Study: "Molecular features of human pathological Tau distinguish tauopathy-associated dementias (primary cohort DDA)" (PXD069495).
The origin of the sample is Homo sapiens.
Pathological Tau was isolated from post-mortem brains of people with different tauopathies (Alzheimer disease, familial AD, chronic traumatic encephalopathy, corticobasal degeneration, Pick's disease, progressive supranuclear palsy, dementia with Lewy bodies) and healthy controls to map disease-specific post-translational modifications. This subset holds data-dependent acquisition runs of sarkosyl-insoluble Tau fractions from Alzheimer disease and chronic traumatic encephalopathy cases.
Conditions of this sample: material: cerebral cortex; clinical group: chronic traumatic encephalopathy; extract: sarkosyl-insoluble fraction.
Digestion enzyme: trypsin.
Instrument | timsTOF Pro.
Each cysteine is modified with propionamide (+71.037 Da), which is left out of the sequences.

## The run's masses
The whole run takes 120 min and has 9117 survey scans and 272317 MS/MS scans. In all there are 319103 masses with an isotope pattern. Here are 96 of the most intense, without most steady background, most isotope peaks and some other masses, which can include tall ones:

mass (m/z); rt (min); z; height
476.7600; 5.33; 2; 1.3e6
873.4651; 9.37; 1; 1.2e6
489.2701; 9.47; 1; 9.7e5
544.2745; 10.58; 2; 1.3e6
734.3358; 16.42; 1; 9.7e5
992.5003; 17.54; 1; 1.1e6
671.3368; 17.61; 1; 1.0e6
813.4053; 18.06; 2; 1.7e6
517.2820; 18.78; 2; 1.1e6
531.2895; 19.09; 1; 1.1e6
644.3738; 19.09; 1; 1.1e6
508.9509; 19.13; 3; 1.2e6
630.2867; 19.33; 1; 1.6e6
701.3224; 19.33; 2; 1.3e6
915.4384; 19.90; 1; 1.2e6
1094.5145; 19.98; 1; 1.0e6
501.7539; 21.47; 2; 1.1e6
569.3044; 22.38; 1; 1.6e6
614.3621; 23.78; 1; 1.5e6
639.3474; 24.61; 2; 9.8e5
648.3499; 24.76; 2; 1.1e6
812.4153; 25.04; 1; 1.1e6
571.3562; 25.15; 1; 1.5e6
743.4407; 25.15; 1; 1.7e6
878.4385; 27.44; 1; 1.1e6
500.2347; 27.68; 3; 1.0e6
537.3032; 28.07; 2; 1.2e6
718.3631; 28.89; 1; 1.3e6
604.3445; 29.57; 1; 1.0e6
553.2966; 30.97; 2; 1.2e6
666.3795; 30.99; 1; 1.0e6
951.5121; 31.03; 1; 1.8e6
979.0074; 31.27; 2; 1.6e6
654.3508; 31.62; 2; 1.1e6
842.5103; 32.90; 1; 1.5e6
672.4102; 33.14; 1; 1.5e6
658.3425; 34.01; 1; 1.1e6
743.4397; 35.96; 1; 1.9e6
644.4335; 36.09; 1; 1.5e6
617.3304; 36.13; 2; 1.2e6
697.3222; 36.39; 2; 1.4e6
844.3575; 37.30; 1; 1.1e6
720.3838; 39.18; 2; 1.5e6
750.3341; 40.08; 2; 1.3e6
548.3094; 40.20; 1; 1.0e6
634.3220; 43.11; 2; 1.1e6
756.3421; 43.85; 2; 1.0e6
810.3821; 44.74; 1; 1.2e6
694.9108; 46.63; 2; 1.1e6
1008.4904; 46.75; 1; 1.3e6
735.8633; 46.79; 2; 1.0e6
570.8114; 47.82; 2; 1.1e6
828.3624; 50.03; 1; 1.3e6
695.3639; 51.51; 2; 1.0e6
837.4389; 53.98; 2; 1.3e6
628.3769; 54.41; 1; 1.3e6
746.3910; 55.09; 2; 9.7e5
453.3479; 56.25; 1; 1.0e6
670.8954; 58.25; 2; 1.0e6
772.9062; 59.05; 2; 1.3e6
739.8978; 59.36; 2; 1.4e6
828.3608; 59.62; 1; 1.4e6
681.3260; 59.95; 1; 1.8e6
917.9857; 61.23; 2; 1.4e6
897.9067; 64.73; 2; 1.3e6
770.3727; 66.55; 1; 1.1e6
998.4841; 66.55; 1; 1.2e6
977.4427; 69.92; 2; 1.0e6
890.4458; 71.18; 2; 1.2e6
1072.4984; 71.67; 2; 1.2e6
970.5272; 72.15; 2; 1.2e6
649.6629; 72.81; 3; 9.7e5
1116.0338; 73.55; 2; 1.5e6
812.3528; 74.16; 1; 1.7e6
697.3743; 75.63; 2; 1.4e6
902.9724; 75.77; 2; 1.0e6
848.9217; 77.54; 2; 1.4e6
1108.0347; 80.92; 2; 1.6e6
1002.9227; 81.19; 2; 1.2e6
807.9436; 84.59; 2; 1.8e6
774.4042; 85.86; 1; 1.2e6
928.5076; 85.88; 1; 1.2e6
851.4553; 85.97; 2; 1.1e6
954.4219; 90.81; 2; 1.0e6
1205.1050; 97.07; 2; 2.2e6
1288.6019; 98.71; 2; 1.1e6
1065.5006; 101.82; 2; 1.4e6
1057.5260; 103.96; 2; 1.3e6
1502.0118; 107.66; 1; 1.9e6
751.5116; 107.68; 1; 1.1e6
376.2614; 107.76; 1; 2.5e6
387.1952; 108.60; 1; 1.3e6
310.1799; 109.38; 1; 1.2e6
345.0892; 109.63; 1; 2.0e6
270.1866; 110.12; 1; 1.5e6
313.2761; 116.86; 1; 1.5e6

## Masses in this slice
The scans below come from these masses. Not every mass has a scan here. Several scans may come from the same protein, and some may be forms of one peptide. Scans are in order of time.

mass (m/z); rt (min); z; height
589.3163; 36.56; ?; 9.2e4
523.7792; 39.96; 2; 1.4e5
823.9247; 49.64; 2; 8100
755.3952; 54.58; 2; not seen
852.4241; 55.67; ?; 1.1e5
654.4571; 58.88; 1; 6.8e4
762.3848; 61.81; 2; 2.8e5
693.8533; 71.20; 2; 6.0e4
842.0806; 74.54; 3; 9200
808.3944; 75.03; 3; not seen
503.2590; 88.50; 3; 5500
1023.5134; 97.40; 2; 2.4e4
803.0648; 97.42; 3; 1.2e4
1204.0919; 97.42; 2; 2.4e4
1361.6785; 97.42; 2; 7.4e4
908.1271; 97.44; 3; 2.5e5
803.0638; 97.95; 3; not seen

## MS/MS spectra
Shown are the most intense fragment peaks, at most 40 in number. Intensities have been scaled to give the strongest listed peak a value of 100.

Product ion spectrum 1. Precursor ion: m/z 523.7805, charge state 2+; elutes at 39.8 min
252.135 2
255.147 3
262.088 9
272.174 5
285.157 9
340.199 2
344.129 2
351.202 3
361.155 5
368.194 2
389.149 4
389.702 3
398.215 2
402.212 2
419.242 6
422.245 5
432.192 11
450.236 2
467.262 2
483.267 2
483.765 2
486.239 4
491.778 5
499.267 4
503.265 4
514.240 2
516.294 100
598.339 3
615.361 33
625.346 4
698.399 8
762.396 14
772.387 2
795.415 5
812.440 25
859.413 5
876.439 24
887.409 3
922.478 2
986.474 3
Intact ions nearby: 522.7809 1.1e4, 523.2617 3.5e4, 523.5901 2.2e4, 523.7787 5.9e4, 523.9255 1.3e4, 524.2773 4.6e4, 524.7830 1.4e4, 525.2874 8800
Fragment ions:
y2 +PR: 272.174
y3 +F: 419.242
y4 +P: 516.294
y5 +V: 615.361
y6 +M(ox): 762.396
y7 +N: 876.439
b3 +AVN: 285.157
b4 +M(ox): 432.192
y2-NH3: 255.147
y3-NH3: 402.212
y4-NH3: 499.267
y5-NH3: 598.339
y6-CH4SO: 698.399
y7-CH4SO: 812.440
y7-NH3: 859.413
b4-CH4SO: 368.194
b5-CH4SO: 467.262
b5-NH3: 514.240
parent-CH4SO++: 491.778
internal-NM(ox): 262.088
internal-VNM(ox): 361.155
Putative IDs: {"AVNM(ox)VPFPR": "firm, 99%"}

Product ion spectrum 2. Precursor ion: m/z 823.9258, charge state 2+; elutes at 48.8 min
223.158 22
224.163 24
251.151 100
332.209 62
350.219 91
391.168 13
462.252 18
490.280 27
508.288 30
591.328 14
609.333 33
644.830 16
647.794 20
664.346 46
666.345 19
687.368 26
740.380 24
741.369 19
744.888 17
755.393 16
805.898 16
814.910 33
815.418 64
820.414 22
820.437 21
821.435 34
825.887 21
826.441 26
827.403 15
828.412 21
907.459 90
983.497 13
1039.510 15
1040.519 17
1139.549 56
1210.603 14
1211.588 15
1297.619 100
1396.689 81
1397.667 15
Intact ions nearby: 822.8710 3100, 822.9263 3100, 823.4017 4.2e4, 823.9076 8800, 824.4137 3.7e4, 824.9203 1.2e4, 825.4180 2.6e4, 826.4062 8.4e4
Fragment ions:
y3 +CLR: 462.252
y5 +TT: 664.346
y7 +GV: 820.437
y8 +S: 907.459
y10 +TM: 1139.549
y11 +A: 1210.603
y12 +S: 1297.619
y13 +V: 1396.689
y14++ +L: 755.393
b2 +HL: 251.151
b3 +V: 350.219
b5 +SA: 508.288
b6 +T: 609.333
b7 +M: 740.380
b8 +S: 827.403
b10 +GV: 983.497
b3-H2O: 332.209
b5-H2O: 490.280
b6-H2O: 591.328
a2: 223.158
parent-H2O++: 814.910
parent-NH3++: 815.418
internal-SATM: 391.168
Putative IDs: {"HLVSATMSGVTTCLR": "firm, 99%"}

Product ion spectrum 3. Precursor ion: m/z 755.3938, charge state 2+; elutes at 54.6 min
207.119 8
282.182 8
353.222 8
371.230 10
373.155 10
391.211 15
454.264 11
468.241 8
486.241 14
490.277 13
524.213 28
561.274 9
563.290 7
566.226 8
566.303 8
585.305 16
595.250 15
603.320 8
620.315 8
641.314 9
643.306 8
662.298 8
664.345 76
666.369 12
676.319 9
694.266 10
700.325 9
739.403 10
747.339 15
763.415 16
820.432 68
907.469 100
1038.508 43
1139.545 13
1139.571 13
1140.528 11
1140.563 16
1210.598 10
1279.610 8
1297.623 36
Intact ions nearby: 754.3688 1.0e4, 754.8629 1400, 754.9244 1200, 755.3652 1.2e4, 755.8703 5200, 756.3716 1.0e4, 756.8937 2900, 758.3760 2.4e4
Compared with scan 2, the neutral mass is about 137.06 Da lighter. Recurring here: scan 2's y5, y7, y8, y10, y11 and y12. Shifted by that mass: scan 2's b5 to 371.230 (b4 here), b7 to 603.320 (b6 here).
Fragment ions:
y4: 563.290
y5 +T: 664.345
y6 +V: 763.415
y7 +G: 820.432
y8 +S: 907.469
y9 +M: 1038.508
y10 +T: 1139.545
y11 +A: 1210.598
y12 +S: 1297.623
b4: 371.230
b6 +TM: 603.320
y10-H2O++: 561.274
y12-H2O: 1279.610
b3-H2O: 282.182
b4-H2O: 353.222
b5-H2O: 454.264
b6-H2O: 585.305
Putative IDs: {"LVSATMSGVTTCLR": "firm, 99%"}

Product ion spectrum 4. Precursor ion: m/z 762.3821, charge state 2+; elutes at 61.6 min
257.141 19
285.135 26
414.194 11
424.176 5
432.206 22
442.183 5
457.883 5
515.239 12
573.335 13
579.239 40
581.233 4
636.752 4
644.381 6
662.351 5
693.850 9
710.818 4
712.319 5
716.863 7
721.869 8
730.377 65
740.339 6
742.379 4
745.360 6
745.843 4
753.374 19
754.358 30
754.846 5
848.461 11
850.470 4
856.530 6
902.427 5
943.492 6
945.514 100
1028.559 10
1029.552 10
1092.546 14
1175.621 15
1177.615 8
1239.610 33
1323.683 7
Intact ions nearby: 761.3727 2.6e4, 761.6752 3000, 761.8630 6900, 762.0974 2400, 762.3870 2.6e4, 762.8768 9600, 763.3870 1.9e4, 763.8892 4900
Fragment ions:
y5: 573.335
y6 +A: 644.381
y8 +GF: 848.461
y9 +P: 945.514
y10 +M(ox): 1092.546
y11 +F: 1239.610
y12++ +F: 693.850
b2 +HF: 285.135
b3 +F: 432.206
b4 +M(ox): 579.239
y10-CH4SO: 1028.559
y11-CH4SO: 1175.621
b3-H2O: 414.194
b4-CH4SO: 515.239
a2: 257.141
parent-CH4SO++: 730.377
parent-H2O++: 753.374
internal-FFM(ox): 442.183
Putative IDs: {"HFFM(ox)PGFAPLTSR": "firm, 99%"}

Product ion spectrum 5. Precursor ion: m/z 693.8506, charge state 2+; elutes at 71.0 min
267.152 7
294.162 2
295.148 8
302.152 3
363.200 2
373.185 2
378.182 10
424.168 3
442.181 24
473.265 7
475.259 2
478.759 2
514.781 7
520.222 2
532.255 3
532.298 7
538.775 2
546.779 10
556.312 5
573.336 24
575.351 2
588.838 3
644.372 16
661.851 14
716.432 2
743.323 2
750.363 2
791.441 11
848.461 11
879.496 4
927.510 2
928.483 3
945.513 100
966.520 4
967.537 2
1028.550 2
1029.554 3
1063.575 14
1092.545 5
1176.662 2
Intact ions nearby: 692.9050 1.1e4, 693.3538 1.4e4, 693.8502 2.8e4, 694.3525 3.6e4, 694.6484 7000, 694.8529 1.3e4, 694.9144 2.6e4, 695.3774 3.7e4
Against scan 4, the neutral mass is about 137.06 Da lighter. Recurring here: scan 4's y5, y6, y8, y9 and y10. Shifted by that mass: scan 4's b3 to 295.148 (b2 here), b4 to 442.181 (b3 here).
Fragment ions:
y3 +TSR: 363.200
y5 +PL: 573.336
y6 +A: 644.372
y7 +F: 791.441
y8 +G: 848.461
y9 +P: 945.513
y9++: 473.265
y10 +M(ox): 1092.545
y10++: 546.779
b2 +FF: 295.148
b3 +M(ox): 442.181
b6 +PGF: 743.323
y5-NH3: 556.312
y9-H2O: 927.510
y9-NH3: 928.483
y10-CH4SO: 1028.550
y10-CH4SO++: 514.781
b3-CH4SO: 378.182
b3-H2O: 424.168
b5-CH4SO: 532.255
b7-CH4SO: 750.363
a2: 267.152
parent-CH4SO++: 661.851
internal-PGF: 302.152
internal-PGFA: 373.185
Putative IDs: {"FFM(ox)PGFAPLTSR": "firm, 99%"}

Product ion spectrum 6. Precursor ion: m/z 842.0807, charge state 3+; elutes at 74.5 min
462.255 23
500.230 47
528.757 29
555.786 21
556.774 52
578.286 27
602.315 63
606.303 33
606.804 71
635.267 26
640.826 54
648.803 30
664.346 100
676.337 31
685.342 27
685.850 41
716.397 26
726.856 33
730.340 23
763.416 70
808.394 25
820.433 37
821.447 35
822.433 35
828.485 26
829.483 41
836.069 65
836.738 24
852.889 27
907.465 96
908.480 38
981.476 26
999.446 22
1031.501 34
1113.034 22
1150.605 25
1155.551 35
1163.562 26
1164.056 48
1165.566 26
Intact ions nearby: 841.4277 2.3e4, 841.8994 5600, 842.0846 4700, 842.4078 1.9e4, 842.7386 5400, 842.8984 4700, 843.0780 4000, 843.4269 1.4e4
Relative to scan 2, this peptide measures about 877.38 Da heavier. Shared peaks include that scan's y3, y5, y7 and y8.
Fragment ions:
y3 +CLR: 462.255
y5 +TT: 664.346
y6 +V: 763.416
y7 +G: 820.433
y8 +S: 907.465
y10 +TM(ox): 1155.551
y10++: 578.286
y19++: 1031.501
y20++ +Y: 1113.034
y21++ +T: 1163.562
y22+++ +P: 808.394
b6: 635.267
b9 +LNH: 999.446
b9++: 500.230
b10++ +L: 556.774
b11++ +V: 606.303
b13++ +SA: 685.342
b16++ +TM(ox)S: 852.889
b19++ +GVT: 981.476
y12-NH3++: 648.803
b7-H2O: 730.340
b12-H2O++: 640.826
b13-H2O++: 676.337
b14-H2O++: 726.856
parent-H2O+++: 836.069
b13++ iso1: 685.850
y21++ iso1: 1164.056
Putative IDs: {"TPTYGDLNHLVSATM(ox)SGVTTCLR": "firm, 99%"}

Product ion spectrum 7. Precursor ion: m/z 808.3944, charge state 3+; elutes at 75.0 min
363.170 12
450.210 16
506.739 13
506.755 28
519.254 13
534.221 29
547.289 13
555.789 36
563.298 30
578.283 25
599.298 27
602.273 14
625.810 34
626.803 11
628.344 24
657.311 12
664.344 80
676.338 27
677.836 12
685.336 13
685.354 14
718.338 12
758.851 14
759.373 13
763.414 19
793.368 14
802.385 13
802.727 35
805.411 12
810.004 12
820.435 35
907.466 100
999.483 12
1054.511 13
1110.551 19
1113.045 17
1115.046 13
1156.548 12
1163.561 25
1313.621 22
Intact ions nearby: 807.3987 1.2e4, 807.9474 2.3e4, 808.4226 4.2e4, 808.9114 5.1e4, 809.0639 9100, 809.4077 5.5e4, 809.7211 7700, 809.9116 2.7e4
Relative to scan 6, the neutral mass is about 101.06 Da lighter. The peaks in common include scan 6's y5, y6, y7, y8, y10++, y20++ and y21++. Shifted by that mass: that scan's b6 to 534.221 (b5 here), y10 to 1054.511 (y9 here).
Fragment ions:
y4: 563.298
y5 +T: 664.344
y6 +V: 763.414
y7 +G: 820.435
y8 +S: 907.466
y9 +M(ox): 1054.511
y10++ +T: 578.283
y12 +SA: 1313.621
y12++: 657.311
y20++: 1113.045
y21++ +T: 1163.561
b5: 534.221
b10: 1110.551
b10++: 555.789
b11++ +S: 599.298
b13++ +AT: 685.336
b14++ +M(ox): 758.851
b15++ +S: 802.385
b12-H2O++: 625.810
b13-H2O++: 676.338
b15-H2O++: 793.368
parent-NH3+++: 802.727
Putative IDs: {"PTYGDLNHLVSATM(ox)SGVTTCLR": "firm, 99%"}

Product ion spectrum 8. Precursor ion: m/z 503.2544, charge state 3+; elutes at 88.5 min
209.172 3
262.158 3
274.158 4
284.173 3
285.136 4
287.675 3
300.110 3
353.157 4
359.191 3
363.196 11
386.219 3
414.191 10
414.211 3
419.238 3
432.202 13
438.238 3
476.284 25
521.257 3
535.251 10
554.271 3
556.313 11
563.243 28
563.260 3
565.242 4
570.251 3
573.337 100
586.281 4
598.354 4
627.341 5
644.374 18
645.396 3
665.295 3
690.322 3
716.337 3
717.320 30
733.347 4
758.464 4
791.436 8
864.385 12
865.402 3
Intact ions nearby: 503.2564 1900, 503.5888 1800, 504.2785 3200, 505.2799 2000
Against scan 4, this peptide measures about 16.01 Da lighter. Recurring here: scan 4's b2, b3, y5 and y6. Shifted by that mass: that scan's b4 to 563.243.
Fragment ions:
y3 +TSR: 363.196
y4 +L: 476.284
y5 +P: 573.337
y6 +A: 644.374
y7 +F: 791.436
b2 +HF: 285.136
b3 +F: 432.202
b4 +M: 563.243
b6 +PG: 717.320
b7 +F: 864.385
y5-NH3: 556.313
y6-NH3: 627.341
b3-H2O: 414.191
a4: 535.251
Putative IDs: {"HFFMPGFAPLTSR": "firm, 99%"}

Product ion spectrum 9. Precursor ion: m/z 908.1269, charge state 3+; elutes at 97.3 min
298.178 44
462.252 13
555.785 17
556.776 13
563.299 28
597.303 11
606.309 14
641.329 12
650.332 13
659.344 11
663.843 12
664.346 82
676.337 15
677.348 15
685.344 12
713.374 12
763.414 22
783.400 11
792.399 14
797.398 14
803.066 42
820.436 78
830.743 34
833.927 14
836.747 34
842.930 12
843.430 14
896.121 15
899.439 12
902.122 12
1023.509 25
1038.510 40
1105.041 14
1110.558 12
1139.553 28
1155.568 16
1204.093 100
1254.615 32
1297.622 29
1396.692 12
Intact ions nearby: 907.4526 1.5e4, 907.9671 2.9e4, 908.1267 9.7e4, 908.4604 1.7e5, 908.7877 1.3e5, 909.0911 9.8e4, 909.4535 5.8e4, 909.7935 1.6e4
Relative to scan 2, the neutral mass is about 1075.52 Da heavier. Shared peaks include that scan's y3, y5, y7, y10, y12 and y13.
Fragment ions:
y3 +CLR: 462.252
y4 +T: 563.299
y5 +T: 664.346
y6 +V: 763.414
y7 +G: 820.436
y9 +MS: 1038.510
y10 +T: 1139.553
y12 +SA: 1297.622
y13 +V: 1396.692
y19++: 1023.509
y20++ +Y: 1105.041
y21++ +T: 1155.568
y22++ +P: 1204.093
y22+++: 803.066
y23++ +T: 1254.615
y23+++: 836.747
b6: 677.348
b12++: 663.843
b13++ +V: 713.374
b16++ +SAT: 842.930
b3-H2O: 298.178
b6-H2O: 659.344
b15-H2O++: 783.400
b16-H2O++: 833.927
b17-H2O++: 899.439
parent-H2O+++: 902.122
b16++ iso1: 843.430
Putative IDs: {"LTTPTYGDLNHLVSATMSGVTTCLR": "firm, 99%"}

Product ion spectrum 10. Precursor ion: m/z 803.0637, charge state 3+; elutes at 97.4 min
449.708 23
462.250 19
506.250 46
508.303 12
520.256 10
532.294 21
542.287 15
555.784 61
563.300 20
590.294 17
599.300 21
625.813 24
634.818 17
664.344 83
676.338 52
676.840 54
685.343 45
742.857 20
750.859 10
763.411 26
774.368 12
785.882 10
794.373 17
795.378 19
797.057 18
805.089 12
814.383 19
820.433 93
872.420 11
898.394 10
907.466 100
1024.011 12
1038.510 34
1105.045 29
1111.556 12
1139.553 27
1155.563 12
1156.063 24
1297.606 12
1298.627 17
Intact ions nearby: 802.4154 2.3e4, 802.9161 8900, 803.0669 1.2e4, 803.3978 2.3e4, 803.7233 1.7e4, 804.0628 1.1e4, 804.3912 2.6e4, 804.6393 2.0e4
Against scan 7, the neutral mass is about 15.99 Da lighter. Recurring here: that scan's b10++, b11++, b13++, y4, y5, y6, y7 and y8. Moved by the same mass, divided by the ion's charge: scan 7's b14++ to 750.859, b15++ to 794.373, y9 to 1038.510, y12 to 1297.606, y20++ to 1105.045.
Fragment ions:
y3 +CLR: 462.250
y4 +T: 563.300
y5 +T: 664.344
y6 +V: 763.411
y7 +G: 820.433
y8 +S: 907.466
y9 +M: 1038.510
y10 +T: 1139.553
y12 +SA: 1297.606
y20++: 1105.045
y21++ +T: 1155.563
b8: 898.394
b8++: 449.708
b9++ +L: 506.250
b10++ +V: 555.784
b11++ +S: 599.300
b12++ +A: 634.818
b13++ +T: 685.343
b14++ +M: 750.859
b15++ +S: 794.373
b17++ +GV: 872.420
b11-H2O++: 590.294
b12-H2O++: 625.813
b13-H2O++: 676.338
b16-NH3++: 814.383
parent-H2O+++: 797.057
b13-H2O++ iso1: 676.840
y21++ iso1: 1156.063
Putative IDs: {"PTYGDLNHLVSATMSGVTTCLR": "firm, 99%"}

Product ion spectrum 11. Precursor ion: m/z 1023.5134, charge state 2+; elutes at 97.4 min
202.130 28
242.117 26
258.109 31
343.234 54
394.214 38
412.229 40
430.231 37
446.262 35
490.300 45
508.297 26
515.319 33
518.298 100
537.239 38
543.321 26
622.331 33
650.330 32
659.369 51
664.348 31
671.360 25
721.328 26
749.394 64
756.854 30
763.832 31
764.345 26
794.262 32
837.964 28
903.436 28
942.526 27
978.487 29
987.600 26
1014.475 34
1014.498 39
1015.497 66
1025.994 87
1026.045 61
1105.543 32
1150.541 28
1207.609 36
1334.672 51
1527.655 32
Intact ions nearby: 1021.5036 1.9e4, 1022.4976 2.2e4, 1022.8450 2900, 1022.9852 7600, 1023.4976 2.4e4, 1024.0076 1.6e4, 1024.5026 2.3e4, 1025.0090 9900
Against scan 2, the neutral mass is about 399.18 Da heavier. The peaks in common include that scan's y5. Shifted by that mass: that scan's b2 to 650.330 (b6 here), b3 to 749.394 (b7 here).
Fragment ions:
y5: 664.348
b5: 537.239
b6 +L: 650.330
b7 +V: 749.394
a6: 622.331
parent-H2O++: 1014.498
Putative IDs: {"GDLNHLVSATMSGVTTCLR": "tentative, 60%", "something else": "tentative, 40%"}

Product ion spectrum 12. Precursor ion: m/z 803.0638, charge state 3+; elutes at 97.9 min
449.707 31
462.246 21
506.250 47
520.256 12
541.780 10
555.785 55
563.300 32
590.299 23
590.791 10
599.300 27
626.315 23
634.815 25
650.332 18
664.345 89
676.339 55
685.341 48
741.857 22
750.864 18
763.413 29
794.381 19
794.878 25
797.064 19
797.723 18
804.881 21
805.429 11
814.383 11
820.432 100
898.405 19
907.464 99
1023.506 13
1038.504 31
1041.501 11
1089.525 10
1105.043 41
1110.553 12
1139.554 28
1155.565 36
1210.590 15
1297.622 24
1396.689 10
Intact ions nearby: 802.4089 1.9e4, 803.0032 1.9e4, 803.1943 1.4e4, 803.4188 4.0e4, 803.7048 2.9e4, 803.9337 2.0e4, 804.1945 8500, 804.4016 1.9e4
The same precursor as scan 10. Recurring here: scan 10's y6, y7, y8, y9, y10, y12, y20++ and y21++.
Fragment ions:
y3 +CLR: 462.246
y4 +T: 563.300
y5 +T: 664.345
y6 +V: 763.413
y7 +G: 820.432
y8 +S: 907.464
y9 +M: 1038.504
y10 +T: 1139.554
y11 +A: 1210.590
y12 +S: 1297.622
y13 +V: 1396.689
y19++: 1023.506
y20++ +Y: 1105.043
y21++ +T: 1155.565
b8: 898.405
b8++: 449.707
b9++ +L: 506.250
b10 +V: 1110.553
b10++: 555.785
b11++ +S: 599.300
b12++ +A: 634.815
b13++ +T: 685.341
b14++ +M: 750.864
b15++ +S: 794.381
b11-H2O++: 590.299
b11-NH3++: 590.791
b13-H2O++: 676.339
b14-H2O++: 741.857
b16-NH3++: 814.383
parent-H2O+++: 797.064
b15++ iso1: 794.878
Putative IDs: {"PTYGDLNHLVSATMSGVTTCLR": "firm, 99%"}

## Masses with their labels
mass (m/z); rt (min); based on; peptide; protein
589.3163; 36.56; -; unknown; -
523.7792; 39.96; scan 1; AVNM(ox)VPFPR; TUBB2A (or a close relative)
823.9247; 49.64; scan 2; HLVSATMSGVTTCLR; TUBB2A (or a close relative)
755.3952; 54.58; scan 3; LVSATMSGVTTCLR; TUBB2A (or a close relative)
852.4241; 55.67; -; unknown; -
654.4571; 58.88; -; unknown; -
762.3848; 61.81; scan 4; HFFM(ox)PGFAPLTSR; TUBB2A (or a close relative)
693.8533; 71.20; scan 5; FFM(ox)PGFAPLTSR; TUBB2A (or a close relative)
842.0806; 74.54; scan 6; TPTYGDLNHLVSATM(ox)SGVTTCLR; TUBB2A (or a close relative)
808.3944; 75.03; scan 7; PTYGDLNHLVSATM(ox)SGVTTCLR; TUBB2A (or a close relative)
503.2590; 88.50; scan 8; HFFMPGFAPLTSR; TUBB2A (or a close relative)
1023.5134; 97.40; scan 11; GDLNHLVSATMSGVTTCLR (uncertain); TUBB2A (or a close relative), if the peptide is right
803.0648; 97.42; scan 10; PTYGDLNHLVSATMSGVTTCLR; TUBB2A (or a close relative)
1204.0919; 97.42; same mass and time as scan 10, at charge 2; PTYGDLNHLVSATMSGVTTCLR; TUBB2A (or a close relative)
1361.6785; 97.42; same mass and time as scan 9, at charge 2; LTTPTYGDLNHLVSATMSGVTTCLR; TUBB2A (or a close relative)
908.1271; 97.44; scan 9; LTTPTYGDLNHLVSATMSGVTTCLR; TUBB2A (or a close relative)
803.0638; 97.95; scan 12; PTYGDLNHLVSATMSGVTTCLR; TUBB2A (or a close relative)

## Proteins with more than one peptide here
- Scans 1, 2, 3, 4, 5, 6, 7, 8, 9, 10 and 12: 8 peptides of Tubulin beta-2A chain (TUBB2A, Q13885). These scans cover residues 217-241, 254-262 and 264-276 of its 445 residues. Each could also come from a close relative. Scan 11 may belong here too.